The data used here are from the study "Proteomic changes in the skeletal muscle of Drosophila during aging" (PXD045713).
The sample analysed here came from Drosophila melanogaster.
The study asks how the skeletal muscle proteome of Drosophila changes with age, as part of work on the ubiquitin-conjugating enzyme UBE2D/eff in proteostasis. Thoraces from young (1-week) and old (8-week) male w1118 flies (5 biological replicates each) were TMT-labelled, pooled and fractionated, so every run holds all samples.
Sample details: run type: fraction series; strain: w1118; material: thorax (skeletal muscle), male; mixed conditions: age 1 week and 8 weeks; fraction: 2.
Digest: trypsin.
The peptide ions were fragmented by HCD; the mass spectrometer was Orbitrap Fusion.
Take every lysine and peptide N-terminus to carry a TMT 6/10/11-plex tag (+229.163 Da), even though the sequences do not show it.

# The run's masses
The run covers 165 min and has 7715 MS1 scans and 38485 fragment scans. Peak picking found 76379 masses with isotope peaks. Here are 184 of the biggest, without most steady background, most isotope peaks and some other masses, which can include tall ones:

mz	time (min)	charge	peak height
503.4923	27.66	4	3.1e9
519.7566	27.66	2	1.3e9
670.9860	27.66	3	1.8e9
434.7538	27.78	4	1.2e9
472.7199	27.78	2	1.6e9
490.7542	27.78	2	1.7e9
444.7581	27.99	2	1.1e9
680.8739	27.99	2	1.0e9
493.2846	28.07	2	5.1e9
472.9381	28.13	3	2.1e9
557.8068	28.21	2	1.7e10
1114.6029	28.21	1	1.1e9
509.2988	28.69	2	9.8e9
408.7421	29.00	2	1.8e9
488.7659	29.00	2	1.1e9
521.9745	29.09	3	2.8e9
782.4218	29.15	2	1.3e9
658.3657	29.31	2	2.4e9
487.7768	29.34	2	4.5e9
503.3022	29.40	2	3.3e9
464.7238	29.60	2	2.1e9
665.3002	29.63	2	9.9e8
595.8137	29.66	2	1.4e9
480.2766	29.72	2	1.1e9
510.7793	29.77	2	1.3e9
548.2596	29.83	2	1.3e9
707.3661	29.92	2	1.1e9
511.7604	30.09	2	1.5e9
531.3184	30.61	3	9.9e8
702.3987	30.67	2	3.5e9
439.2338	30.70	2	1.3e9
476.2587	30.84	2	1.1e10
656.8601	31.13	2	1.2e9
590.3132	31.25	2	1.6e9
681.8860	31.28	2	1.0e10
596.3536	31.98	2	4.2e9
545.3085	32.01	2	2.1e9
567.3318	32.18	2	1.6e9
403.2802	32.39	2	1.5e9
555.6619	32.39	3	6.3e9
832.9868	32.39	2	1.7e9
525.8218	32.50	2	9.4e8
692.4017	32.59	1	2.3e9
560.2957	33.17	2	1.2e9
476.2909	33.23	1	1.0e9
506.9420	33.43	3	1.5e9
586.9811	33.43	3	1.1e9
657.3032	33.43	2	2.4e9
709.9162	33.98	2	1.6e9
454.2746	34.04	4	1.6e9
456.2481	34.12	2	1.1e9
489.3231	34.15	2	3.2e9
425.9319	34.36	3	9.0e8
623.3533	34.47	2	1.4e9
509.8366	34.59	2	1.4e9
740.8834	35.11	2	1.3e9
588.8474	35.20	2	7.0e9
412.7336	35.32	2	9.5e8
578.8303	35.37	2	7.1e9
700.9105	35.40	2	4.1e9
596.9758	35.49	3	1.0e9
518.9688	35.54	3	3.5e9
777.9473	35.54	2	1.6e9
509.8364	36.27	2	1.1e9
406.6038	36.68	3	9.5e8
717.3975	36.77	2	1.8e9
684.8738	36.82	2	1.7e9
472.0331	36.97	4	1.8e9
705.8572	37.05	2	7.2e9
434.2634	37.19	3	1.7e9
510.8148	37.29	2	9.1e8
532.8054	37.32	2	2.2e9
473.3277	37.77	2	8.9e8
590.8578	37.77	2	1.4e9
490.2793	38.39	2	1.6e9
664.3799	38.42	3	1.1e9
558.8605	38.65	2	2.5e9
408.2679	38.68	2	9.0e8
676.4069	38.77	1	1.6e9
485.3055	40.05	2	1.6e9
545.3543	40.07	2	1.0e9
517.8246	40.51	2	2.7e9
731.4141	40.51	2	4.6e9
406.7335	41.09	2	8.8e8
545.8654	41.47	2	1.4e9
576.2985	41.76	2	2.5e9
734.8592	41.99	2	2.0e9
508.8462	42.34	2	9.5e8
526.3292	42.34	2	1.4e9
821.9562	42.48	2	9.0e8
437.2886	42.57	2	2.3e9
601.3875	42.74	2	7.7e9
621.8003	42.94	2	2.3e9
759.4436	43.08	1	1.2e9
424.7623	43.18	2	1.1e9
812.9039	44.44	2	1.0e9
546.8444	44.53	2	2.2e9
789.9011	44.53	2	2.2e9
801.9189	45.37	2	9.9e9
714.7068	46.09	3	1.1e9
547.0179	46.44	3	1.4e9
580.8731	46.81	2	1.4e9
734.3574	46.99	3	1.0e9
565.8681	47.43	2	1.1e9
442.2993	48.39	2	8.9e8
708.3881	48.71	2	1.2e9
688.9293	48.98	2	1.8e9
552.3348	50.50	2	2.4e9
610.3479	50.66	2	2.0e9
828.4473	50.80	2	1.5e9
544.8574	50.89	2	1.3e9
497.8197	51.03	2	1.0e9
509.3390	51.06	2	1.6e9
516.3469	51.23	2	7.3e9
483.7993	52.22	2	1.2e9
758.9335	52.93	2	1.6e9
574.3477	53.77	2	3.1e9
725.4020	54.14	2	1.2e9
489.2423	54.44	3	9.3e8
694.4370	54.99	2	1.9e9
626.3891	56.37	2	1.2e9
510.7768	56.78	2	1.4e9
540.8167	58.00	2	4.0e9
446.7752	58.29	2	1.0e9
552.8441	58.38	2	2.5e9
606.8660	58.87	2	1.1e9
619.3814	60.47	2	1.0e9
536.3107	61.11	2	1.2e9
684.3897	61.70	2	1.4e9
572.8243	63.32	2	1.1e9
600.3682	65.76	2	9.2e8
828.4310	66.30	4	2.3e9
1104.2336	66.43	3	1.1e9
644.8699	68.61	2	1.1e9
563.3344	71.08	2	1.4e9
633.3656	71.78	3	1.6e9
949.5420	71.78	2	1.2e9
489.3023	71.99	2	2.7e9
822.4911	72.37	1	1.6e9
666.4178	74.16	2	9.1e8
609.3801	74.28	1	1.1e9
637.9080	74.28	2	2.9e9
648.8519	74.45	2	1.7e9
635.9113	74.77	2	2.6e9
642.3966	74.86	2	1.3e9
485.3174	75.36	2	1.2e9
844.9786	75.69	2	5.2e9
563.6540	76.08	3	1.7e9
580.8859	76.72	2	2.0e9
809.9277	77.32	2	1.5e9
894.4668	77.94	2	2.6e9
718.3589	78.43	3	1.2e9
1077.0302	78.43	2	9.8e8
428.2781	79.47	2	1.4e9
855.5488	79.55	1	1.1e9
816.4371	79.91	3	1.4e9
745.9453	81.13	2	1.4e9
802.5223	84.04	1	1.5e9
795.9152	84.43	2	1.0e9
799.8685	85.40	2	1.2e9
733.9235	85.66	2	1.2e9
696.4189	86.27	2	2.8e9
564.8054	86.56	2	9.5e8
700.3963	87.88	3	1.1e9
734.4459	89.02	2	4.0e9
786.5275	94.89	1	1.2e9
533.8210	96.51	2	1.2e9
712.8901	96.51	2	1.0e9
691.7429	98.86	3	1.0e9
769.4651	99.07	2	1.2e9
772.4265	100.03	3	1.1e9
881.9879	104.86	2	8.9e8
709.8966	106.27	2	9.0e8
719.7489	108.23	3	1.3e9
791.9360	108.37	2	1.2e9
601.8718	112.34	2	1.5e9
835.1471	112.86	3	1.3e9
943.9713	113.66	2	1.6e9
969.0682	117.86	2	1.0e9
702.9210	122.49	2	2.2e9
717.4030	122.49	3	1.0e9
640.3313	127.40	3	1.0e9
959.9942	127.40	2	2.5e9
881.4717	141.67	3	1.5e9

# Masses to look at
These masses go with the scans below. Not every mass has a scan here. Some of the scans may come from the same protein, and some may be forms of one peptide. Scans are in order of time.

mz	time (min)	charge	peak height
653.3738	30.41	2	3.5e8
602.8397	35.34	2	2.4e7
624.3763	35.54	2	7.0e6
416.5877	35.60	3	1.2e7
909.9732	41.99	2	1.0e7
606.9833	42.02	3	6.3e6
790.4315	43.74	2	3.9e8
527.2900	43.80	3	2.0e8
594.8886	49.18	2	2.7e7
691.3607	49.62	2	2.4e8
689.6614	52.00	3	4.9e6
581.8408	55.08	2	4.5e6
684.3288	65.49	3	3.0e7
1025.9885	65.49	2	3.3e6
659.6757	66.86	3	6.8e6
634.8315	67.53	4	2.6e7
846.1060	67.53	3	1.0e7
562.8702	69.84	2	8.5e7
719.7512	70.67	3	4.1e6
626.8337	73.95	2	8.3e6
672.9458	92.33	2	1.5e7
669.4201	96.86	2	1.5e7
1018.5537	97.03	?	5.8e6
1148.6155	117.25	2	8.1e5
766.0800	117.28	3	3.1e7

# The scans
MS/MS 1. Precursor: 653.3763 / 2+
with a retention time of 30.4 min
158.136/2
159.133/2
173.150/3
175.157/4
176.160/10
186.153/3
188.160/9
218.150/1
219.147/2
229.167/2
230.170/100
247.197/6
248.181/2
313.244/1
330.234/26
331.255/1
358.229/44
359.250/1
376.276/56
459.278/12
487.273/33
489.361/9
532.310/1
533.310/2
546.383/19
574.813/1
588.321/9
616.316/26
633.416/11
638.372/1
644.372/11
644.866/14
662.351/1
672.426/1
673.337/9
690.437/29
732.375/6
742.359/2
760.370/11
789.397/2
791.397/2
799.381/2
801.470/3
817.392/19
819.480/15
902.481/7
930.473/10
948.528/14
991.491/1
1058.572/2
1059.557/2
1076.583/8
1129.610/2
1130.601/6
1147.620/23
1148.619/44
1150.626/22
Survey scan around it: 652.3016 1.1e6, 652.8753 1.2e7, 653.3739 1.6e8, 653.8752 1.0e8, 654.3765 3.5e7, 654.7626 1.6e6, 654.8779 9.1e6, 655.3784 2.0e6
Peak assignments:
- cleaved tag, 230.170
- a(1)+, 330.234
- b(1)+, 358.229
- y(1)-NH3+, 359.250
- y(1)+, 376.276
- a(2)+, 459.278
- b(2)+, 487.273
- y(2)+, 489.361
- y(3)+, 546.383
- a(3)+, 588.321
- b(3)+, 616.316
- y(4)+, 633.416
- precursor-H2O++, 644.372
- precursor-NH3++, 644.866
- y(5)-H2O+, 672.426
- b(4)+, 673.337
- y(5)+, 690.437
- a(5)+, 732.375
- b(5)-H2O+, 742.359
- b(5)+, 760.370
- a(6)+, 789.397
- b(6)-H2O+, 799.381
- y(6)-H2O+, 801.470
- b(6)+, 817.392
- y(6)+, 819.480
- a(7)+, 902.481
- b(7)+, 930.473
- y(7)+, 948.528
Leading candidate: QEEGSGIK - almost certain

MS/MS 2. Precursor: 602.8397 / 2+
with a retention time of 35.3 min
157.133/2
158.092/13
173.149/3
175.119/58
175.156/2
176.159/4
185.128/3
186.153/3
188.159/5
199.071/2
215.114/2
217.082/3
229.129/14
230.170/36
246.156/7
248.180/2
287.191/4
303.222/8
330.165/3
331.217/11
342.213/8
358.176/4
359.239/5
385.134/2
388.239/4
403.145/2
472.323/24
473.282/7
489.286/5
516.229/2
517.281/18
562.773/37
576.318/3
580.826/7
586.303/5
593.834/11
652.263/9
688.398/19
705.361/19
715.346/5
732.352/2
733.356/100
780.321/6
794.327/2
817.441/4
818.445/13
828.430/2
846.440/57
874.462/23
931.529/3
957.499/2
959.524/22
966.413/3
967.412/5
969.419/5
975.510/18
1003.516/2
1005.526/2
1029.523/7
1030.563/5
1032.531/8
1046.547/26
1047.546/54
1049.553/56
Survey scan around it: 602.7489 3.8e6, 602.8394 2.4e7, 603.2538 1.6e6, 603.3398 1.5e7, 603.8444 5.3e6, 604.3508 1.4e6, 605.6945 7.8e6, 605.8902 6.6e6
Peak assignments:
- int. LA-CO, 157.133
- y(1)-NH3+, 158.092
- y(1)+, 175.119
- int. LA, 185.128
- int. ES-H2O, 199.071
- int. ES, 217.082
- y(2)-NH3+, 229.129
- cleaved tag, 230.170
- y(2)+, 246.156
- a(1)+, 303.222
- int. SEI, 330.165
- b(1)+, 331.217
- y(3)-NH3+, 342.213
- y(3)+, 359.239
- b(2)+, 388.239
- int. GESE, 403.145
- y(4)+, 472.323
- a(3)+, 489.286
- b(3)+, 517.281
- b(4)-H2O+, 586.303
- precursor-H2O++, 593.834
- y(6)+, 688.398
- a(5)+, 705.361
- b(5)-H2O+, 715.346
- b(5)+, 733.356
- y(7)+, 817.441
- a(6)+, 818.445
- b(6)-H2O+, 828.430
- b(6)+, 846.440
- y(8)+, 874.462
- a(7)+, 931.529
- b(7)+, 959.524
- b(8)+, 1030.563
Leading candidate: TGESEILAR - almost certain

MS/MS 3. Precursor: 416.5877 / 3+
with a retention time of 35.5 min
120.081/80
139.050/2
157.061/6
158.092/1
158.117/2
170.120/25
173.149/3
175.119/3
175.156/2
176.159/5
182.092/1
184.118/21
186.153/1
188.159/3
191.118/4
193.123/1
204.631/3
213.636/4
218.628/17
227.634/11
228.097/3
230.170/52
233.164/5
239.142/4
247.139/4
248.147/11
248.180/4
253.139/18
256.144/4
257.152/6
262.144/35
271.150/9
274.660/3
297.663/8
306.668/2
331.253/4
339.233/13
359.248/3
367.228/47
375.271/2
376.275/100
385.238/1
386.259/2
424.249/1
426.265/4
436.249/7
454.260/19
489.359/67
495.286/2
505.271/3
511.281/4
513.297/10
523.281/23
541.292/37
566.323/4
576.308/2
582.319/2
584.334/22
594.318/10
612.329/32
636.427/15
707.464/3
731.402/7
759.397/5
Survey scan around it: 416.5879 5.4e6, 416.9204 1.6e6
Peak assignments:
- F immonium, 120.081
- b(1)++, 184.118
- b(2)-H2O++, 218.628
- b(2)++, 227.634
- cleaved tag, 230.170
- b(3)-H2O++, 262.144
- b(3)++, 271.150
- b(4)-H2O++, 297.663
- b(4)++, 306.668
- a(1)+, 339.233
- y(1)-NH3+, 359.248
- b(1)+, 367.228
- y(1)+, 376.275
- a(2)+, 426.265
- b(2)-H2O+, 436.249
- b(2)+, 454.260
- y(2)+, 489.359
- a(3)+, 513.297
- b(3)-H2O+, 523.281
- b(3)+, 541.292
- a(4)+, 584.334
- b(4)-H2O+, 594.318
- b(4)+, 612.329
- y(3)+, 636.427
- y(4)+, 707.464
- a(5)+, 731.402
- b(5)+, 759.397
Leading candidate: HSSAFLK - almost certain

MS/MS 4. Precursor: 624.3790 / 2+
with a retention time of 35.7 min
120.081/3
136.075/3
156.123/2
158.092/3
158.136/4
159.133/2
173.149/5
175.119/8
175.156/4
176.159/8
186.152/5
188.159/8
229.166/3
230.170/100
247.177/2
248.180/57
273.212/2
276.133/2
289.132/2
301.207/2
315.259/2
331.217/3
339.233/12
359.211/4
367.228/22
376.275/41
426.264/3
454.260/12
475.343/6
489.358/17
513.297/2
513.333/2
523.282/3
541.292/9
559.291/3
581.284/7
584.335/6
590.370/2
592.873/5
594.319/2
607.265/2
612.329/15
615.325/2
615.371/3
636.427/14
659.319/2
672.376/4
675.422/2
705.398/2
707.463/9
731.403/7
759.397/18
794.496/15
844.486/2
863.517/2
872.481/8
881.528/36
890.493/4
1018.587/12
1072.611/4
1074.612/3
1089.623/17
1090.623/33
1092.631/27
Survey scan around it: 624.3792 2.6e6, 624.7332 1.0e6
The same neutral mass as scan 3, at another charge and at about the same time. Shared peaks include that scan's b(2)+, b(3)+, b(4)+, b(5)+, y(1)+, y(2)+, y(3)+ and y(4)+.
Peak assignments:
- F immonium, 120.081
- cleaved tag, 230.170
- a(1)+, 339.233
- b(1)+, 367.228
- y(1)+, 376.275
- a(2)+, 426.264
- b(2)+, 454.260
- y(2)+, 489.358
- a(3)+, 513.297
- b(3)-H2O+, 523.282
- b(3)+, 541.292
- a(4)+, 584.335
- b(4)-H2O+, 594.319
- b(4)+, 612.329
- precursor-H2O++, 615.371
- y(3)+, 636.427
- y(4)+, 707.463
- a(5)+, 731.403
- b(5)+, 759.397
- y(5)+, 794.496
- a(6)+, 844.486
- y(6)-H2O+, 863.517
- b(6)+, 872.481
- y(6)+, 881.528
Leading candidate: HSSAFLK - almost certain

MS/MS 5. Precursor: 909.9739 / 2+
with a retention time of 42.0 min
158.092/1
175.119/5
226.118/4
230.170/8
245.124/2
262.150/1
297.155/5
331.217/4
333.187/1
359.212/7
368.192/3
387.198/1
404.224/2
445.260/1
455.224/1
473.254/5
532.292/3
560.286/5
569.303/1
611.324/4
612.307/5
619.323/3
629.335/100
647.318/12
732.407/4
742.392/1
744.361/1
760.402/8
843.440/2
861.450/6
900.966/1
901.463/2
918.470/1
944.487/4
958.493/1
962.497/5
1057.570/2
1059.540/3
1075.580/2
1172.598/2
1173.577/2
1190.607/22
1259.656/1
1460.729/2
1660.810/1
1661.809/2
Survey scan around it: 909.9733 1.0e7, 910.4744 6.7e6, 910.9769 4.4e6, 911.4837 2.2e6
Peak assignments:
- y(1)-NH3+, 158.092
- y(1)+, 175.119
- int. PQ, 226.118
- cleaved tag, 230.170
- y(2)-NH3+, 245.124
- y(2)+, 262.150
- int. PQA, 297.155
- a(1)+, 331.217
- y(3)+, 333.187
- b(1)+, 359.212
- int. PQAA, 368.192
- y(4)-NH3+, 387.198
- y(4)+, 404.224
- a(2)+, 445.260
- int. PQAAS, 455.224
- b(2)+, 473.254
- b(3)+, 560.286
- y(6)-H2O+, 611.324
- y(6)-NH3+, 612.307
- a(4)+, 619.323
- y(6)+, 629.335
- b(4)+, 647.318
- a(5)+, 732.407
- b(5)-H2O+, 742.392
- y(7)+, 744.361
- b(5)+, 760.402
- b(6)-H2O+, 843.440
- b(6)+, 861.450
- precursor-H2O++, 900.966
- precursor-NH3++, 901.463
- b(7)-H2O+, 944.487
- y(9)+, 958.493
- b(7)+, 962.497
- b(8)-H2O+, 1057.570
- y(10)+, 1059.540
- b(8)+, 1075.580
- b(9)-H2O+, 1172.598
- b(9)-NH3+, 1173.577
- b(9)+, 1190.607
- y(12)+, 1259.656
- y(14)+, 1460.729
Leading candidate: ENSSITTIDPQAASR - almost certain

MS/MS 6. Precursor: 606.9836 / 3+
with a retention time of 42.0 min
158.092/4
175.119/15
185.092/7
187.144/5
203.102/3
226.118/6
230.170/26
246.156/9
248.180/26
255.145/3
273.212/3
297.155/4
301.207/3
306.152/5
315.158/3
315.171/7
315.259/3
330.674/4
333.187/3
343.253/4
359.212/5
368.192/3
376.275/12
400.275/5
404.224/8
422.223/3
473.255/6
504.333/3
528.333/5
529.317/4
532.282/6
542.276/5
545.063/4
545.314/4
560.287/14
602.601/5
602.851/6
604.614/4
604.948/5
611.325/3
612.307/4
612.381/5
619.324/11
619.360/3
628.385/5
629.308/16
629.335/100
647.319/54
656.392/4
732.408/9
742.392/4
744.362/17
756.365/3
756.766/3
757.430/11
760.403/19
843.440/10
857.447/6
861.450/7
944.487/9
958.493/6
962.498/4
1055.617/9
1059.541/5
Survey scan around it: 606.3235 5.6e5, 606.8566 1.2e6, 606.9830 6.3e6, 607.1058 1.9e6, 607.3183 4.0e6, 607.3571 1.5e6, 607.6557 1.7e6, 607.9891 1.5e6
Same neutral mass as scan 5, at another charge and at about the same time. Shared peaks include that scan's b(7)+, y(1)+, y(3)+, y(4)+, y(6)+, y(7)+, y(9)+ and y(10)+.
Peak assignments:
- y(1)-NH3+, 158.092
- y(1)+, 175.119
- int. TT-H2O, 185.092
- int. TT, 203.102
- int. PQ, 226.118
- cleaved tag, 230.170
- int. PQA, 297.155
- y(6)++, 315.171
- y(3)+, 333.187
- b(1)+, 359.212
- int. PQAA, 368.192
- y(4)+, 404.224
- b(2)+, 473.255
- y(5)+, 532.282
- b(3)-H2O+, 542.276
- b(3)+, 560.287
- y(6)-H2O+, 611.325
- y(6)-NH3+, 612.307
- a(4)+, 619.324
- b(4)-H2O+, 629.308
- y(6)+, 629.335
- b(4)+, 647.319
- a(5)+, 732.408
- b(5)-H2O+, 742.392
- y(7)+, 744.362
- b(5)+, 760.403
- b(6)-H2O+, 843.440
- y(8)+, 857.447
- b(6)+, 861.450
- b(7)-H2O+, 944.487
- y(9)+, 958.493
- b(7)+, 962.498
- y(10)+, 1059.541
Leading candidate: ENSSITTIDPQAASR - almost certain

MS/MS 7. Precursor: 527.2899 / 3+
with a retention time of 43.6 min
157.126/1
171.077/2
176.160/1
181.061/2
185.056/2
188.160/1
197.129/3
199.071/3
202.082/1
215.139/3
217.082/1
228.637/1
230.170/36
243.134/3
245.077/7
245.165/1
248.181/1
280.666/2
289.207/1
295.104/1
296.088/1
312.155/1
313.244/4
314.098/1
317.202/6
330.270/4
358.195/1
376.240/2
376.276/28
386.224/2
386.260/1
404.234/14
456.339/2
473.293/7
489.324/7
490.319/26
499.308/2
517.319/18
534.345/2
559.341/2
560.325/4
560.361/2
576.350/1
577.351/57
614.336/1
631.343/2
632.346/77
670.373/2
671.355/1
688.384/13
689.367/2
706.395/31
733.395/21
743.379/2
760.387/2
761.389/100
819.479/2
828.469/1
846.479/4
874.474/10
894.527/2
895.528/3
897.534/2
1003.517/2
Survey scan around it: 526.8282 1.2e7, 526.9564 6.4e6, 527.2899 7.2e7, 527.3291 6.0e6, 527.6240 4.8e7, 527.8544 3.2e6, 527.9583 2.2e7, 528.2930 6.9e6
Peak assignments:
- int. ES-H2O, 199.071
- int. SN, 202.082
- int. EI-CO, 215.139
- int. ES, 217.082
- cleaved tag, 230.170
- int. EI, 243.134
- int. DE, 245.077
- y(3)-NH3++, 280.666
- a(1)+, 289.207
- b(1)+, 317.202
- a(2)+, 376.240
- y(1)+, 376.276
- b(2)-H2O+, 386.224
- b(2)+, 404.234
- y(2)-NH3+, 473.293
- a(3)+, 489.324
- y(2)+, 490.319
- b(3)-H2O+, 499.308
- b(3)+, 517.319
- y(3)-H2O+, 559.341
- y(3)-NH3+, 560.325
- y(3)+, 577.351
- b(4)-H2O+, 614.336
- b(4)+, 632.346
- y(4)-H2O+, 688.384
- y(4)-NH3+, 689.367
- y(4)+, 706.395
- a(5)+, 733.395
- b(5)-H2O+, 743.379
- b(5)+, 761.389
- y(5)+, 819.479
- a(6)+, 846.479
- b(6)+, 874.474
- b(7)+, 1003.517
Leading candidate: SSIDEIESNK - almost certain

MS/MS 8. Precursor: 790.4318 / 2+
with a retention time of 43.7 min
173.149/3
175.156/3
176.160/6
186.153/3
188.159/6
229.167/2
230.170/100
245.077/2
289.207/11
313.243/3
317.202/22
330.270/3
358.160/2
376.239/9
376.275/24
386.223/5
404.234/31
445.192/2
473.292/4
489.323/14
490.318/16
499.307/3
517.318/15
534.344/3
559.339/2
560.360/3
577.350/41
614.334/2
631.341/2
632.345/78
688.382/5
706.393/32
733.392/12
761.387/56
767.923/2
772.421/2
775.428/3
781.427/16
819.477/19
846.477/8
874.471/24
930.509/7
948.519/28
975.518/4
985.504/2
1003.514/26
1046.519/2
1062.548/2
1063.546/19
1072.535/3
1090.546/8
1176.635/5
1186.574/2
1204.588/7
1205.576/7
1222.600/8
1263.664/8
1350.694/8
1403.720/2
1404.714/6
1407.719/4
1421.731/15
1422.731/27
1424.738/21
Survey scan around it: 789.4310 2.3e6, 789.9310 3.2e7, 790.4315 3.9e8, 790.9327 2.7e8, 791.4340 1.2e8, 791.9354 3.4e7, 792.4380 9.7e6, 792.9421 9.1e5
Same neutral mass as scan 7, in a different charge state and at about the same time. Shared peaks include scan 7's b(5)+, b(6)+, b(7)+, y(1)+, y(2)+, y(3)+, y(4)+ and y(5)+.
Peak assignments:
- cleaved tag, 230.170
- int. DE, 245.077
- a(1)+, 289.207
- b(1)+, 317.202
- int. IDE, 358.160
- a(2)+, 376.239
- y(1)+, 376.275
- b(2)-H2O+, 386.223
- b(2)+, 404.234
- int. SIDE, 445.192
- y(2)-NH3+, 473.292
- a(3)+, 489.323
- y(2)+, 490.318
- b(3)-H2O+, 499.307
- b(3)+, 517.318
- y(3)-H2O+, 559.339
- y(3)+, 577.350
- b(4)-H2O+, 614.334
- b(4)+, 632.345
- y(4)-H2O+, 688.382
- y(4)+, 706.393
- a(5)+, 733.392
- b(5)+, 761.387
- precursor-H2O++, 781.427
- y(5)+, 819.477
- a(6)+, 846.477
- b(6)+, 874.471
- y(6)-H2O+, 930.509
- y(6)+, 948.519
- a(7)+, 975.518
- b(7)-H2O+, 985.504
- b(7)+, 1003.514
- y(7)-NH3+, 1046.519
- a(8)+, 1062.548
- y(7)+, 1063.546
- b(8)-H2O+, 1072.535
- b(8)+, 1090.546
- y(8)+, 1176.635
- b(9)-H2O+, 1186.574
- b(9)+, 1204.588
- y(9)+, 1263.664
Leading candidate: SSIDEIESNK - almost certain

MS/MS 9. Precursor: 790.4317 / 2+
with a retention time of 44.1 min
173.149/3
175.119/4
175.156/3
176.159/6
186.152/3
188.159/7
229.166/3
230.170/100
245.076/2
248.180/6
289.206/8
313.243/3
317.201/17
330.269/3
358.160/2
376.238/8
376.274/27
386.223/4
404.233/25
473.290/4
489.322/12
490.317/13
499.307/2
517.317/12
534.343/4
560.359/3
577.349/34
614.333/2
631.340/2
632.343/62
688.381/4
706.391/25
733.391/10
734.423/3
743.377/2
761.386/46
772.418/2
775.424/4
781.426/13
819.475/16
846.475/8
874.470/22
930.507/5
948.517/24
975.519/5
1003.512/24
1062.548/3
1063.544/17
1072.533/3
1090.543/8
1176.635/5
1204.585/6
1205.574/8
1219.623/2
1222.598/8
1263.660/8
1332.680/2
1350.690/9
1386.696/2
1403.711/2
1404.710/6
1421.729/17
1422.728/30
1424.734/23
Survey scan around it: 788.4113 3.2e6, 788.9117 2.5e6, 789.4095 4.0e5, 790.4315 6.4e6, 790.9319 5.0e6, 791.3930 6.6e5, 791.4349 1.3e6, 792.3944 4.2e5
Same precursor as scan 8 and at about the same time. Shared peaks include that scan's y(2)+, y(3)+, y(4)+, y(5)+, y(6)+, y(7)+, y(8)+ and y(9)+.
Peak assignments:
- cleaved tag, 230.170
- int. DE, 245.076
- a(1)+, 289.206
- b(1)+, 317.201
- int. IDE, 358.160
- a(2)+, 376.238
- y(1)+, 376.274
- b(2)-H2O+, 386.223
- b(2)+, 404.233
- y(2)-NH3+, 473.290
- a(3)+, 489.322
- y(2)+, 490.317
- b(3)-H2O+, 499.307
- b(3)+, 517.317
- y(3)+, 577.349
- b(4)-H2O+, 614.333
- b(4)+, 632.343
- y(4)-H2O+, 688.381
- y(4)+, 706.391
- a(5)+, 733.391
- b(5)-H2O+, 743.377
- b(5)+, 761.386
- precursor-H2O++, 781.426
- y(5)+, 819.475
- a(6)+, 846.475
- b(6)+, 874.470
- y(6)-H2O+, 930.507
- y(6)+, 948.517
- a(7)+, 975.519
- b(7)+, 1003.512
- a(8)+, 1062.548
- y(7)+, 1063.544
- b(8)-H2O+, 1072.533
- b(8)+, 1090.543
- y(8)+, 1176.635
- b(9)+, 1204.585
- y(9)+, 1263.660
Leading candidate: SSIDEIESNK - almost certain

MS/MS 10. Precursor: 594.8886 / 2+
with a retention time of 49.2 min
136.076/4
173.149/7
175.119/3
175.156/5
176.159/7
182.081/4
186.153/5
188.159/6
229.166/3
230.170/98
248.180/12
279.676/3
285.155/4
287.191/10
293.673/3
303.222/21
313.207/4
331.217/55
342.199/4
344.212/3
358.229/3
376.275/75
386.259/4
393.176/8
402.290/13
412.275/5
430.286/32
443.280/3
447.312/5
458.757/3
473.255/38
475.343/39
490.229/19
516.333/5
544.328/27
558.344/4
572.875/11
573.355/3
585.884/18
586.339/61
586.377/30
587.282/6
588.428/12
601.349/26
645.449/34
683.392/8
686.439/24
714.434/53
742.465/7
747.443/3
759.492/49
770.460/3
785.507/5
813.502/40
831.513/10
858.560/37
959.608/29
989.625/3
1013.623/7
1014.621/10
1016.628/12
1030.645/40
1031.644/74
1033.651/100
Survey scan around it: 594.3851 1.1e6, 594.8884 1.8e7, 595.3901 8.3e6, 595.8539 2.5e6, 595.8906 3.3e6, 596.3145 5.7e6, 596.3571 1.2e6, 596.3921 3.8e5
Peak assignments:
- cleaved tag, 230.170
- int. NGL, 285.155
- a(1)+, 303.222
- b(1)+, 331.217
- y(1)+, 376.275
- a(2)+, 402.290
- b(2)-H2O+, 412.275
- b(2)+, 430.286
- y(2)+, 475.343
- a(3)+, 516.333
- b(3)+, 544.328
- a(4)+, 573.355
- precursor-H2O++, 585.884
- precursor-NH3++, 586.377
- y(3)+, 588.428
- b(4)+, 601.349
- y(4)+, 645.449
- a(5)+, 686.439
- b(5)+, 714.434
- y(5)-NH3+, 742.465
- y(5)+, 759.492
- a(6)+, 785.507
- b(6)+, 813.502
- y(6)+, 858.560
Leading candidate: TVNGLVK - highly likely

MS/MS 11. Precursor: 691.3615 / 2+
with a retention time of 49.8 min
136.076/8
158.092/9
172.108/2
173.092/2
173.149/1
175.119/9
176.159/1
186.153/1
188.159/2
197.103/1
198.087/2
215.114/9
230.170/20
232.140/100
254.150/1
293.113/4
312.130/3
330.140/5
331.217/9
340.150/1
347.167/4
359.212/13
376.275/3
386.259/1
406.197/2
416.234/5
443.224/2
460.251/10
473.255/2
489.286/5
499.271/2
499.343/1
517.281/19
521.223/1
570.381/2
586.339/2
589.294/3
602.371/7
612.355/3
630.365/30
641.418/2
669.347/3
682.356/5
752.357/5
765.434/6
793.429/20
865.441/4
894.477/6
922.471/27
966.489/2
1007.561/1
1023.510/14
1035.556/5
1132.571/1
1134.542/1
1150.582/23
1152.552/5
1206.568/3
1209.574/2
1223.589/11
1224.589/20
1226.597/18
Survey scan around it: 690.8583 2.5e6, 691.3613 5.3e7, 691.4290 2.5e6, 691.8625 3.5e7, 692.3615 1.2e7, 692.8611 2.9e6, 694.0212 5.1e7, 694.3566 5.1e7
Peak assignments:
- Y immonium, 136.076
- y(1)-NH3+, 158.092
- y(1)+, 175.119
- y(2)-NH3+, 215.114
- cleaved tag, 230.170
- y(2)+, 232.140
- int. YE, 293.113
- y(3)-NH3+, 330.140
- a(1)+, 331.217
- y(3)+, 347.167
- b(1)+, 359.212
- int. LYE, 406.197
- b(2)+, 416.234
- y(4)-NH3+, 443.224
- y(4)+, 460.251
- a(3)+, 489.286
- b(3)-H2O+, 499.271
- b(3)+, 517.281
- int. YELD, 521.223
- y(5)+, 589.294
- a(4)+, 602.371
- b(4)-H2O+, 612.355
- b(4)+, 630.365
- precursor-H2O++, 682.356
- y(6)+, 752.357
- a(5)+, 765.434
- b(5)+, 793.429
- y(7)+, 865.441
- a(6)+, 894.477
- b(6)+, 922.471
- y(8)+, 966.489
- a(7)+, 1007.561
- y(9)+, 1023.510
- b(7)+, 1035.556
- b(8)-H2O+, 1132.571
- b(8)+, 1150.582
Leading candidate: EGTLYELDGR - almost certain

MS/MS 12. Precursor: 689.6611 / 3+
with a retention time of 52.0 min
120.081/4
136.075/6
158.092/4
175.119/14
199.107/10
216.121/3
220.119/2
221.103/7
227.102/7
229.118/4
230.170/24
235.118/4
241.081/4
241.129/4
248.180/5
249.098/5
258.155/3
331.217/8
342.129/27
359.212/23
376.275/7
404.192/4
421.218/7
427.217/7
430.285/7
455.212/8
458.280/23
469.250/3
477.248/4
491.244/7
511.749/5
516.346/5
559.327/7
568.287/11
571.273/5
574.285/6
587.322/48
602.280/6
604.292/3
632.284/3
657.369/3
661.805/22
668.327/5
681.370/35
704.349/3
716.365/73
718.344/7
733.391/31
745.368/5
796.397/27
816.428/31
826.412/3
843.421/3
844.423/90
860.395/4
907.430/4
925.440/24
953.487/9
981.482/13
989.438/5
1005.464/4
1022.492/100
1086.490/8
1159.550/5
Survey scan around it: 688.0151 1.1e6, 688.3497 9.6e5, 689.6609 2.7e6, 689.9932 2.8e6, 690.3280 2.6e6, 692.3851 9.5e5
Peak assignments:
- F immonium, 120.081
- Y immonium, 136.075
- y(1)-NH3+, 158.092
- y(1)+, 175.119
- int. PE-CO, 199.107
- int. PE, 227.102
- int. VE, 229.118
- cleaved tag, 230.170
- int. HP, 235.118
- y(2)-CH4SO+, 258.155
- a(1)+, 331.217
- int. PED, 342.129
- b(1)+, 359.212
- y(3)-CH4SO+, 421.218
- a(2)+, 430.285
- int. PEDL, 455.212
- b(2)+, 458.280
- b(6)++, 491.244
- a(3)+, 559.327
- y(4)-CH4SO+, 568.287
- b(3)+, 587.322
- int. PEDLF, 602.280
- b(8)++, 604.292
- y(4)+, 632.284
- b(9)++, 661.805
- precursor-CH4SO+++, 668.327
- y(5)-CH4SO+, 681.370
- b(4)+, 716.365
- b(10)++, 718.344
- y(5)+, 745.368
- y(6)-CH4SO+, 796.397
- a(5)+, 816.428
- b(5)-H2O+, 826.412
- b(5)+, 844.423
- y(6)+, 860.395
- y(7)-CH4SO+, 925.440
- a(6)+, 953.487
- b(6)+, 981.482
- y(7)+, 989.438
- y(8)-CH4SO+, 1022.492
- y(8)+, 1086.490
- y(9)-CH4SO+, 1159.550
Leading candidate: EVEEQHPEDLFYM(ox)R - almost certain

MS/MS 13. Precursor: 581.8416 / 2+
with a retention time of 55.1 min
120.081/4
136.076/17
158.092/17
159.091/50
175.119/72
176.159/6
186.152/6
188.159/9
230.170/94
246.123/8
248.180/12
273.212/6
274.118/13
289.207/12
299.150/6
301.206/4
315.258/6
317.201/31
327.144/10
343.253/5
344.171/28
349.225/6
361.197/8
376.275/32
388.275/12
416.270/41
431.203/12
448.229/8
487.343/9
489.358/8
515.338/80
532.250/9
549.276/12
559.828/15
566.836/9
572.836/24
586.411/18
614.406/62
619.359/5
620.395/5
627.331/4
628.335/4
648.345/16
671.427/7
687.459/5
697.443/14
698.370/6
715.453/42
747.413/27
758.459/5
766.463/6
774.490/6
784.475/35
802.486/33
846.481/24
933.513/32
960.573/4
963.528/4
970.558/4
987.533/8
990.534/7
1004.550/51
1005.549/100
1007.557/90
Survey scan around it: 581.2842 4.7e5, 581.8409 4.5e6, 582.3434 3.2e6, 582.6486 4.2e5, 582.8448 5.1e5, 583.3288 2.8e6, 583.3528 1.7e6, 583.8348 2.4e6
Peak assignments:
- y(1)-NH3+, 158.092
- W immonium, 159.091
- y(1)+, 175.119
- cleaved tag, 230.170
- int. SW-CO, 246.123
- int. SW, 274.118
- a(1)+, 289.207
- b(1)+, 317.201
- y(2)-NH3+, 344.171
- y(2)+, 361.197
- a(2)+, 388.275
- b(2)+, 416.270
- y(3)-NH3+, 431.203
- y(3)+, 448.229
- a(3)+, 487.343
- b(3)+, 515.338
- y(4)-NH3+, 532.250
- y(4)+, 549.276
- precursor-H2O++, 572.836
- a(4)+, 586.411
- b(4)+, 614.406
- y(5)+, 648.345
- a(5)+, 687.459
- b(5)-H2O+, 697.443
- b(5)+, 715.453
- y(6)+, 747.413
- a(6)+, 774.490
- b(6)-H2O+, 784.475
- b(6)+, 802.486
- y(7)+, 846.481
- b(7)-H2O+, 970.558
Leading candidate: SVVVTSWR - almost certain

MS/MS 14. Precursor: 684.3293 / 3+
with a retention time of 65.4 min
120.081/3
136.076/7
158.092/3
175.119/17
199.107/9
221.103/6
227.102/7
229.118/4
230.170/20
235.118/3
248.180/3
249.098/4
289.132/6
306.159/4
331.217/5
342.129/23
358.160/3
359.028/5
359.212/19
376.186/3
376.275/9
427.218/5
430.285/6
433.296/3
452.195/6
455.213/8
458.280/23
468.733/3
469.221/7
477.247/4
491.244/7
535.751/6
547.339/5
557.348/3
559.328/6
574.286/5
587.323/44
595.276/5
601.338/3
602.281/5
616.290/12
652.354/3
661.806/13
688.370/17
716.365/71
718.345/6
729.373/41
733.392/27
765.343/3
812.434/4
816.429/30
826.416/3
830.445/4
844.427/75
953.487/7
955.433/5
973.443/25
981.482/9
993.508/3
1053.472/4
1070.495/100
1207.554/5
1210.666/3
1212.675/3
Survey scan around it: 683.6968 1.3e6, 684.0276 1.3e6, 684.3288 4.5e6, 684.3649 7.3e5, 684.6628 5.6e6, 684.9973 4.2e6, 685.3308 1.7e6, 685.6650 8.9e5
Compared with scan 12, this peptide measures about 16.00 Da lighter. Shared peaks include scan 12's b(3)+, b(4)+, b(5)+, b(6)+, b(6)++, b(9)++, b(10)++ and y(1)+. Shifted by that mass: that scan's y(4)+ to 616.290, y(5)+ to 729.373, y(7)+ to 973.443, y(8)+ to 1070.495.
Peak assignments:
- F immonium, 120.081
- Y immonium, 136.076
- y(1)-NH3+, 158.092
- y(1)+, 175.119
- int. PE-CO, 199.107
- int. PE, 227.102
- int. VE, 229.118
- cleaved tag, 230.170
- int. HP, 235.118
- y(2)-NH3+, 289.132
- y(2)+, 306.159
- a(1)+, 331.217
- int. PED, 342.129
- int. VEE, 358.160
- b(1)+, 359.212
- int. DLF, 376.186
- a(2)+, 430.285
- y(3)-NH3+, 452.195
- int. PEDL, 455.213
- b(2)+, 458.280
- y(3)+, 469.221
- b(6)++, 491.244
- y(8)++, 535.751
- a(3)+, 559.328
- b(3)+, 587.323
- y(9)-H2O++, 595.276
- int. PEDLF, 602.281
- y(4)+, 616.290
- b(9)++, 661.806
- a(4)+, 688.370
- b(4)+, 716.365
- b(10)++, 718.345
- y(5)+, 729.373
- int. PEDLFY, 765.343
- a(5)+, 816.429
- b(5)-H2O+, 826.416
- b(5)+, 844.427
- a(6)+, 953.487
- y(7)-H2O+, 955.433
- y(7)+, 973.443
- b(6)+, 981.482
- y(8)-NH3+, 1053.472
- y(8)+, 1070.495
- y(9)+, 1207.554
Leading candidate: EVEEQHPEDLFYMR - almost certain

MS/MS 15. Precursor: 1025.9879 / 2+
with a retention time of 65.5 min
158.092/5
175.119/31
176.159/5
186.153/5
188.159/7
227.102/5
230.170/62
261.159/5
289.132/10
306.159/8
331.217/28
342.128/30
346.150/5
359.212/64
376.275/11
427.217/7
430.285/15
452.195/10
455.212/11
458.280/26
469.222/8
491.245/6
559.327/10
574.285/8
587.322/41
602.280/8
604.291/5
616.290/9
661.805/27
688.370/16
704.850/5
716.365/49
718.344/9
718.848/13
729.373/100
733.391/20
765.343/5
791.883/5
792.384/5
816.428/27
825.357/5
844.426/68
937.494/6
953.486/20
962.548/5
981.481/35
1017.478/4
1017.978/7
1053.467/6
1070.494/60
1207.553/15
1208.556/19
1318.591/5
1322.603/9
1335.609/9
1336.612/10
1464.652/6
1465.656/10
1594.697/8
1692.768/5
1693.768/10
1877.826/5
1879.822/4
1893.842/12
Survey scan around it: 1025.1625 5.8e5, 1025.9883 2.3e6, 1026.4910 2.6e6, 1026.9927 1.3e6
The same neutral mass as scan 14, at another charge and at about the same time. The peaks in common include that scan's b(10)++, y(1)+, y(2)+, y(3)+, y(4)+, y(5)+, y(8)+ and y(9)+.
Peak assignments:
- y(1)-NH3+, 158.092
- y(1)+, 175.119
- int. PE, 227.102
- cleaved tag, 230.170
- int. LF, 261.159
- y(2)-NH3+, 289.132
- y(2)+, 306.159
- a(1)+, 331.217
- int. PED, 342.128
- b(1)+, 359.212
- a(2)+, 430.285
- y(3)-NH3+, 452.195
- int. PEDL, 455.212
- b(2)+, 458.280
- y(3)+, 469.222
- a(3)+, 559.327
- b(3)+, 587.322
- int. PEDLF, 602.280
- b(8)++, 604.291
- y(4)+, 616.290
- b(9)++, 661.805
- a(4)+, 688.370
- b(4)+, 716.365
- b(10)++, 718.344
- b(10)++ isotope, 718.848
- y(5)+, 729.373
- int. PEDLFY, 765.343
- b(11)++, 791.883
- b(11)++ isotope, 792.384
- a(5)+, 816.428
- b(5)+, 844.426
- a(6)+, 953.486
- b(6)+, 981.481
- precursor-NH3++, 1017.478
- precursor-NH3++ isotope, 1017.978
- y(8)-NH3+, 1053.467
- y(8)+, 1070.494
- y(9)+, 1207.553
- y(9)+ isotope, 1208.556
- y(10)-NH3+, 1318.591
- b(9)+, 1322.603
- y(10)+, 1335.609
- y(10)+ isotope, 1336.612
- y(11)+, 1464.652
- y(11)+ isotope, 1465.656
- y(13)+, 1692.768
- y(13)+ isotope, 1693.768
Leading candidate: EVEEQHPEDLFYMR - almost certain

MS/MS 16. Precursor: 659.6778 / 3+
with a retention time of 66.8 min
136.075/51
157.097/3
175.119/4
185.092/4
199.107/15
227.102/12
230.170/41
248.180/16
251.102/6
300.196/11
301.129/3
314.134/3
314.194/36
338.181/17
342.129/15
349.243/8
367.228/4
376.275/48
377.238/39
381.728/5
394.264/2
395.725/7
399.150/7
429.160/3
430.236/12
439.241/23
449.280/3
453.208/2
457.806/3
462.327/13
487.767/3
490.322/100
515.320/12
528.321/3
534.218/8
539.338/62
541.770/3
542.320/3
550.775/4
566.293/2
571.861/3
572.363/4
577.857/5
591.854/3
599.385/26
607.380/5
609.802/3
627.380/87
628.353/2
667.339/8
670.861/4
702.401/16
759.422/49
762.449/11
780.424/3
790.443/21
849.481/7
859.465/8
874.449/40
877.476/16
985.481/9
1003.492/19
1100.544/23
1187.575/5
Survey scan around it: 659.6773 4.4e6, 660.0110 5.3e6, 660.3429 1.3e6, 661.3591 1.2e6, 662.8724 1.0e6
Peak assignments:
- Y immonium, 136.075
- int. SP-CO, 157.097
- int. SP, 185.092
- int. PE-CO, 199.107
- int. PE, 227.102
- cleaved tag, 230.170
- int. YS, 251.102
- int. HY, 301.129
- int. SPE, 314.134
- b(3)++, 314.194
- int. PED, 342.129
- a(1)+, 349.243
- y(1)+, 376.275
- b(1)+, 377.238
- b(4)++, 395.725
- int. PEDG, 399.150
- int. SPED, 429.160
- b(5)-H2O++, 430.236
- b(5)++, 439.241
- a(2)+, 462.327
- b(6)++, 487.767
- b(2)+, 490.322
- y(2)+, 539.338
- y(7)-H2O++, 541.770
- y(7)++, 550.775
- a(3)+, 599.385
- b(8)++, 609.802
- b(3)+, 627.380
- y(3)+, 702.401
- y(4)+, 759.422
- a(4)+, 762.449
- b(4)+, 790.443
- a(5)+, 849.481
- b(5)-H2O+, 859.465
- y(5)+, 874.449
- b(5)+, 877.476
- y(6)-H2O+, 985.481
- y(6)+, 1003.492
- y(7)+, 1100.544
- y(8)+, 1187.575
Leading candidate: FLHYSPEDGYYK - almost certain

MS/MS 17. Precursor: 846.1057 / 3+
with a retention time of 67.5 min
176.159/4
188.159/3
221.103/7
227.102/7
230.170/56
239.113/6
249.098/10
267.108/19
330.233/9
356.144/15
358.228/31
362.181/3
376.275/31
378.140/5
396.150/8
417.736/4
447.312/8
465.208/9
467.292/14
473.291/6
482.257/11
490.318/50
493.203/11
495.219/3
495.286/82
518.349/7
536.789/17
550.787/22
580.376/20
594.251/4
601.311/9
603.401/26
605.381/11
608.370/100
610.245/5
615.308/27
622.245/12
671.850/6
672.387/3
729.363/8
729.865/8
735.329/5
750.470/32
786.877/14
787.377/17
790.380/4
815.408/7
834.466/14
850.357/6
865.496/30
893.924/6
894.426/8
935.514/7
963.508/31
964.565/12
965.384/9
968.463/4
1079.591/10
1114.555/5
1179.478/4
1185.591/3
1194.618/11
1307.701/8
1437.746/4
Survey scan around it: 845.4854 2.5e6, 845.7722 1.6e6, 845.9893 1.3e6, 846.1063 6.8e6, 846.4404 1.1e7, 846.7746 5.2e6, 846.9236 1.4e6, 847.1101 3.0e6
Peak assignments:
- int. PE, 227.102
- cleaved tag, 230.170
- int. EH-CO, 239.113
- int. EH-H2O, 249.098
- int. EH, 267.108
- a(1)+, 330.233
- int. PEE, 356.144
- b(1)+, 358.228
- y(1)+, 376.275
- int. EEH-H2O, 378.140
- int. EEH, 396.150
- b(5)++, 417.736
- a(2)+, 467.292
- y(2)-NH3+, 473.291
- b(6)++, 482.257
- y(2)+, 490.318
- int. PEEH, 493.203
- int. HELD, 495.219
- b(2)+, 495.286
- b(7)++, 550.787
- a(3)+, 580.376
- y(3)+, 603.401
- b(3)+, 608.370
- b(8)++, 615.308
- int. PEEHE, 622.245
- b(9)++, 671.850
- b(10)++, 729.363
- b(10)++ isotope, 729.865
- int. PEEHEL, 735.329
- y(4)+, 750.470
- b(11)++, 786.877
- b(11)++ isotope, 787.377
- b(5)+, 834.466
- y(5)+, 865.496
- b(13)++, 893.924
- b(13)++ isotope, 894.426
- a(6)+, 935.514
- b(6)+, 963.508
- y(6)+, 964.565
- y(7)+, 1079.591
- y(8)+, 1194.618
- y(9)+, 1307.701
Leading candidate: QHIPEEHELDDVDFINK - almost certain

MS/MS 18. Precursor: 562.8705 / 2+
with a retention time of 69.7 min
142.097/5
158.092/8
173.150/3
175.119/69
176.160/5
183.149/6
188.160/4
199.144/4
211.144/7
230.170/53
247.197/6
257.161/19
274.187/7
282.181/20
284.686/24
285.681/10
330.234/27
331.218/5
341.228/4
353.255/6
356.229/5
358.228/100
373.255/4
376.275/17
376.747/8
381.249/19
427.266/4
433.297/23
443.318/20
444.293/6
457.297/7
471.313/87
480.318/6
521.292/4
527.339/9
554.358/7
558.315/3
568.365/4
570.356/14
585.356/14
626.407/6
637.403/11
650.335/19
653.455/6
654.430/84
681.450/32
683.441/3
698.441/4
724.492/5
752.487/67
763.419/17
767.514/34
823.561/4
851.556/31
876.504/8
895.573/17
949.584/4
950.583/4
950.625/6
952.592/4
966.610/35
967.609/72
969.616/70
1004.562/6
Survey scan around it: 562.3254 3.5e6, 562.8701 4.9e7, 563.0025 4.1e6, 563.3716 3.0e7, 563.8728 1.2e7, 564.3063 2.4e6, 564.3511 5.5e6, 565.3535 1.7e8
Peak assignments:
- y(1)-NH3+, 158.092
- y(1)+, 175.119
- int. IP-CO, 183.149
- int. VV, 199.144
- int. IP, 211.144
- cleaved tag, 230.170
- y(2)-NH3+, 257.161
- y(2)+, 274.187
- int. PIA, 282.181
- a(1)+, 330.234
- y(3)-NH3+, 356.229
- b(1)+, 358.228
- y(3)+, 373.255
- int. PIAV, 381.249
- y(4)-NH3+, 427.266
- a(2)+, 443.318
- y(4)+, 444.293
- b(2)+, 471.313
- int. PIAVV, 480.318
- precursor-NH3++, 554.358
- b(3)+, 568.365
- y(6)-NH3+, 637.403
- a(4)+, 653.455
- y(6)+, 654.430
- b(4)+, 681.450
- a(5)+, 724.492
- b(5)+, 752.487
- y(7)+, 767.514
- a(6)+, 823.561
- b(6)+, 851.556
- b(7)+, 950.625
Leading candidate: QIPIAVVR - almost certain

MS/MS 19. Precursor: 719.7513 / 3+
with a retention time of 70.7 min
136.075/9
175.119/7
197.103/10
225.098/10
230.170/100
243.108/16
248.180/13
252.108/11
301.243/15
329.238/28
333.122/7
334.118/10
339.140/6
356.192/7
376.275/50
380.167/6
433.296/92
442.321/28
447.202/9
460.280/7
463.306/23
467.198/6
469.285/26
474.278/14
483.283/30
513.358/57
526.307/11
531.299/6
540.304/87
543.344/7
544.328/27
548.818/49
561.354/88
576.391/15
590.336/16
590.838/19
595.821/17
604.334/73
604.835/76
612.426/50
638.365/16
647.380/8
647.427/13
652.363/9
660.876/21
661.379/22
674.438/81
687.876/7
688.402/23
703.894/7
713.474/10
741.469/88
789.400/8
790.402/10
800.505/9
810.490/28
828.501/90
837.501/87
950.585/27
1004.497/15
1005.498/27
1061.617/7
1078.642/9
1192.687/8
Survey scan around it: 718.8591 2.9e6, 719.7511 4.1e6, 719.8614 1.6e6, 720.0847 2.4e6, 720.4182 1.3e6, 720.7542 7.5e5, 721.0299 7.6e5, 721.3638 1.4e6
Peak assignments:
- Y immonium, 136.075
- int. SH-CO, 197.103
- int. SH, 225.098
- cleaved tag, 230.170
- int. NQ, 243.108
- int. HN, 252.108
- a(1)+, 301.243
- b(1)+, 329.238
- int. SHN, 339.140
- int. NQL, 356.192
- y(1)+, 376.275
- int. HNQ, 380.167
- y(2)+, 433.296
- b(2)+, 442.321
- int. SHNQ, 467.198
- b(7)-H2O++, 474.278
- b(7)++, 483.283
- b(3)+, 513.358
- b(8)-H2O++, 531.299
- b(8)++, 540.304
- y(3)-H2O+, 543.344
- y(3)-NH3+, 544.328
- y(3)+, 561.354
- b(9)-NH3++, 595.821
- b(9)++, 604.334
- b(9)++ isotope, 604.835
- b(4)+, 612.426
- b(10)-NH3++, 652.363
- b(10)++, 660.876
- b(10)++ isotope, 661.379
- y(4)+, 674.438
- a(5)+, 713.474
- b(5)+, 741.469
- a(6)+, 800.505
- b(6)-H2O+, 810.490
- b(6)+, 828.501
- y(5)+, 837.501
- y(6)+, 950.585
- y(7)-NH3+, 1061.617
- y(7)+, 1078.642
- y(8)+, 1192.687
Leading candidate: VLAVESHNQLYLQGK - almost certain

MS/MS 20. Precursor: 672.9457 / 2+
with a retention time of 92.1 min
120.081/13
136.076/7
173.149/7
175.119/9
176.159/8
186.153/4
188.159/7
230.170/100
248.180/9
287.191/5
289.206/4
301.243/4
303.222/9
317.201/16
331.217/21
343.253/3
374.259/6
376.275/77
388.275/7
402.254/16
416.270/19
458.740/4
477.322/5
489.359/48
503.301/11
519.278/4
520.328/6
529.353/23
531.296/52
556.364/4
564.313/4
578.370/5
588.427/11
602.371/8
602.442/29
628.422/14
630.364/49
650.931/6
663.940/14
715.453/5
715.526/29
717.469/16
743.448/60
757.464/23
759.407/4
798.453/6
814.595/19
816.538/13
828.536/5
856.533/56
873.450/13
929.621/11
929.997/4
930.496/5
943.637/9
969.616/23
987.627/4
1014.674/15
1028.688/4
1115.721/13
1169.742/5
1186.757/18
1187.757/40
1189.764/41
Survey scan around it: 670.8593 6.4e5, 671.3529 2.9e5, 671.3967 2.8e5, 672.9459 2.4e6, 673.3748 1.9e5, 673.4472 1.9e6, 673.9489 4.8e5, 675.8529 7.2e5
Peak assignments:
- cleaved tag, 230.170
- a(1)+, 303.222
- b(1)+, 331.217
- a(2)+, 374.259
- y(1)+, 376.275
- b(2)+, 402.254
- y(2)+, 489.359
- a(3)+, 503.301
- b(3)+, 531.296
- a(4)+, 602.371
- y(3)+, 602.442
- b(4)+, 630.364
- precursor-H2O++, 663.940
- a(5)+, 715.453
- y(4)+, 715.526
- b(5)+, 743.448
- y(5)+, 814.595
- a(6)+, 828.536
- b(6)+, 856.533
- y(6)+, 943.637
- b(7)+, 969.616
- y(7)+, 1014.674
Leading candidate: TAEVLLLK - almost certain

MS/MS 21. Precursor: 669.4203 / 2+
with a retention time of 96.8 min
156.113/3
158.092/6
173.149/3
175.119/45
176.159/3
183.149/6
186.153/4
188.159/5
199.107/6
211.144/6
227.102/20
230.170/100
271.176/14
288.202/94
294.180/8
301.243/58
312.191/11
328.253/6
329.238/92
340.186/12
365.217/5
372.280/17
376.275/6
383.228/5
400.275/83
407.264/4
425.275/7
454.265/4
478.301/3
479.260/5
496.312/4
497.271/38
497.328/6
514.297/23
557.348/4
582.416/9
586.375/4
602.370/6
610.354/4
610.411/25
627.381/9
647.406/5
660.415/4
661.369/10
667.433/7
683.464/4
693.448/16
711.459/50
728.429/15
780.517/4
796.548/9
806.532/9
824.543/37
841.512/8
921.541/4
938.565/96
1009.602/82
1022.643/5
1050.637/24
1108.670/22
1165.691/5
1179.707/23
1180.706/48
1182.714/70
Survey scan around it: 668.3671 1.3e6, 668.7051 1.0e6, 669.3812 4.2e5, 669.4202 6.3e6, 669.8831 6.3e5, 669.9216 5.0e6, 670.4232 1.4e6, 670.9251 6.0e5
Peak assignments:
- y(1)-NH3+, 158.092
- y(1)+, 175.119
- int. PI-CO, 183.149
- int. PE-CO, 199.107
- int. PI, 211.144
- int. PE, 227.102
- cleaved tag, 230.170
- y(2)-NH3+, 271.176
- y(2)+, 288.202
- int. PIT-H2O, 294.180
- a(1)+, 301.243
- int. PIT, 312.191
- b(1)+, 329.238
- int. LPE, 340.186
- a(2)+, 372.280
- int. APIT, 383.228
- b(2)+, 400.275
- int. PITL, 425.275
- y(4)-NH3+, 497.271
- b(3)+, 497.328
- y(4)+, 514.297
- a(4)+, 582.416
- y(5)-NH3+, 610.354
- b(4)+, 610.411
- y(5)+, 627.381
- precursor-H2O++, 660.415
- a(5)+, 683.464
- b(5)-H2O+, 693.448
- b(5)+, 711.459
- y(6)+, 728.429
- a(6)+, 796.548
- b(6)-H2O+, 806.532
- b(6)+, 824.543
- y(7)+, 841.512
- y(8)-NH3+, 921.541
- y(8)+, 938.565
- y(9)+, 1009.602
- a(8)+, 1022.643
- b(8)+, 1050.637
Leading candidate: VAPITLPEIR - almost certain

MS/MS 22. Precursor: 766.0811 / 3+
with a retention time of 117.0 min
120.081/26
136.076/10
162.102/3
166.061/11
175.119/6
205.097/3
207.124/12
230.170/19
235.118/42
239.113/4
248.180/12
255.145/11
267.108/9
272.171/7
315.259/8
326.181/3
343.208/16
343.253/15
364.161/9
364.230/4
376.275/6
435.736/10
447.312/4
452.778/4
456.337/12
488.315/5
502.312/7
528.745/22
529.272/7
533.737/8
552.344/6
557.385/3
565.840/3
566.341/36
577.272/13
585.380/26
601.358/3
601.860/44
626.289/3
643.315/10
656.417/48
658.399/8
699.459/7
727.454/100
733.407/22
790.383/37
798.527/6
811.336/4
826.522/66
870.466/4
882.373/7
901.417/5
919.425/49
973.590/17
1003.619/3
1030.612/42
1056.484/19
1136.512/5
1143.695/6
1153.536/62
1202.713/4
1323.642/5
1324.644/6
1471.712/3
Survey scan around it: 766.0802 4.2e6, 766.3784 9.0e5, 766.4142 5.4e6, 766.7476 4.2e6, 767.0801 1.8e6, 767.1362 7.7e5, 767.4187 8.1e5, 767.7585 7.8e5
Peak assignments:
- F immonium, 120.081
- y(1)+, 175.119
- int. FG, 205.097
- int. PH-CO, 207.124
- cleaved tag, 230.170
- int. PH, 235.118
- int. HE-CO, 239.113
- y(2)-NH3+, 255.145
- int. HE, 267.108
- y(2)+, 272.171
- a(1)+, 315.259
- y(3)-NH3+, 326.181
- y(3)+, 343.208
- b(1)+, 343.253
- int. PHE, 364.161
- b(2)+, 456.337
- y(9)++, 528.745
- y(5)+, 529.272
- a(3)+, 557.385
- y(10)++, 577.272
- b(3)+, 585.380
- y(6)-NH3+, 626.289
- y(6)+, 643.315
- b(4)+, 656.417
- a(5)+, 699.459
- b(5)+, 727.454
- y(7)+, 790.383
- a(6)+, 798.527
- b(6)+, 826.522
- y(8)-H2O+, 901.417
- y(8)+, 919.425
- b(7)+, 973.590
- b(8)+, 1030.612
- y(9)+, 1056.484
- y(10)-NH3+, 1136.512
- b(9)+, 1143.695
- y(10)+, 1153.536
- y(12)+, 1323.642
- y(12)+ isotope, 1324.644
Leading candidate: ILEAAVFGIPHEFNGEAPR - almost certain

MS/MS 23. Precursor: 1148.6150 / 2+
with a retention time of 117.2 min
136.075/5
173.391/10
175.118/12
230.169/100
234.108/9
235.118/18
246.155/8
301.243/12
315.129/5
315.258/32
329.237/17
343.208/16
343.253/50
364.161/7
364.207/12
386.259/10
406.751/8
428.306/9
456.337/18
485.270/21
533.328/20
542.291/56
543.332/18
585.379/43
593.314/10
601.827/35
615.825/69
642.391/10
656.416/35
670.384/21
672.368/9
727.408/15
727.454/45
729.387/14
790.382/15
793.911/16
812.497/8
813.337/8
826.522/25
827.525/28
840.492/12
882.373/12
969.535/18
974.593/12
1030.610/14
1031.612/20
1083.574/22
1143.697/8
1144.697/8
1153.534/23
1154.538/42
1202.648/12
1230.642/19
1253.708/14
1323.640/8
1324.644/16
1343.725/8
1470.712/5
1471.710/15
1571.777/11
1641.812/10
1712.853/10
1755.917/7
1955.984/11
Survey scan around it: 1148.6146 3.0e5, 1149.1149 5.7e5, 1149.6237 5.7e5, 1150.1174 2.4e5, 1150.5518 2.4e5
Same neutral mass as scan 22, at another charge and at about the same time. Shared peaks include that scan's b(6)+, b(8)+, b(9)+, y(1)+, y(3)+, y(7)+, y(10)+ and y(12)+.
Peak assignments:
- y(1)+, 175.118
- cleaved tag, 230.169
- a(1)+, 315.258
- y(3)+, 343.208
- b(1)+, 343.253
- int. PHE, 364.161
- b(2)+, 456.337
- b(3)+, 585.379
- b(4)+, 656.416
- b(5)+, 727.454
- y(7)+, 790.382
- b(6)+, 826.522
- b(8)+, 1030.610
- b(9)+, 1143.697
- b(9)+ isotope, 1144.697
- y(10)+, 1153.534
- y(12)+, 1323.640
- y(13)+, 1470.712
Leading candidate: ILEAAVFGIPHEFNGEAPR - almost certain

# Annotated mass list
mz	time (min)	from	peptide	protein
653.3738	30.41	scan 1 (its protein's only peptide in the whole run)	QEEGSGIK	gag (rests on one peptide)
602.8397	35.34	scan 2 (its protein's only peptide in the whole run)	TGESEILAR	LD21269p (Q9VSI1) (rests on one peptide)
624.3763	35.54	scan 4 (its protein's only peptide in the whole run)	HSSAFLK	Cth (rests on one peptide)
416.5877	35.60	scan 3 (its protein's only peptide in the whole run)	HSSAFLK	Cth (rests on one peptide)
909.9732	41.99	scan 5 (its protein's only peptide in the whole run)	ENSSITTIDPQAASR	SD17431p (D0IQI2) (rests on one peptide)
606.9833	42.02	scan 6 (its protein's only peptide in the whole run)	ENSSITTIDPQAASR	SD17431p (D0IQI2) (rests on one peptide)
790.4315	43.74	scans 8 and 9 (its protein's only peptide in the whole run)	SSIDEIESNK	Enoyl-CoA delta isomerase 1, mitochondrial (Q9VL68) (rests on one peptide)
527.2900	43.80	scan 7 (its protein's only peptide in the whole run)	SSIDEIESNK	Enoyl-CoA delta isomerase 1, mitochondrial (Q9VL68) (rests on one peptide)
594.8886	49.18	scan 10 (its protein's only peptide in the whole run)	TVNGLVK	blo (rests on one peptide)
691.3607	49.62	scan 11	EGTLYELDGR	Uch
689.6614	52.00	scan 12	EVEEQHPEDLFYM(ox)R	Uch
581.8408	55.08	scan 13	SVVVTSWR	LD35051p (Q9VMC3)
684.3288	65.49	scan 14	EVEEQHPEDLFYMR	Uch
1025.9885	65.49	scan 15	EVEEQHPEDLFYMR	Uch
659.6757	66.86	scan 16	FLHYSPEDGYYK	pdgy
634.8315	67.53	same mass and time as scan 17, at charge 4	QHIPEEHELDDVDFINK	unc-45
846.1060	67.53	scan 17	QHIPEEHELDDVDFINK	unc-45
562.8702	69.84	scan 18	QIPIAVVR	pdgy
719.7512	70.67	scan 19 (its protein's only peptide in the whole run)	VLAVESHNQLYLQGK	CtsL3 (rests on one peptide)
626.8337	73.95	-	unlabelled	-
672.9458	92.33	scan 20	TAEVLLLK	LD35051p (Q9VMC3)
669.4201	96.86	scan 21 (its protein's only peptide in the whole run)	VAPITLPEIR	GH12037p (Q9W009) (rests on one peptide)
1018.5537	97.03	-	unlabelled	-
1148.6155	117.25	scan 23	ILEAAVFGIPHEFNGEAPR	pdgy
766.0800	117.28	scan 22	ILEAAVFGIPHEFNGEAPR	pdgy

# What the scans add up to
- Scans 11, 12, 14 and 15: 2 peptides of Ubiquitin carboxyl-terminal hydrolase (Uch, P35122). These scans cover residues 73-86 and 172-181 of its 227 residues.
- Scans 13 and 20: 2 peptides of LD35051p (Dmel\CG31637, Q9VMC3). These scans cover residues 186-193 and 363-370 of its 486 residues.
- Scans 16, 18, 22 and 23: 3 peptides of Luciferin 4-monooxygenase (pdgy, Q9VXZ8). These scans cover residues 52-63, 199-206 and 520-538 of its 597 residues.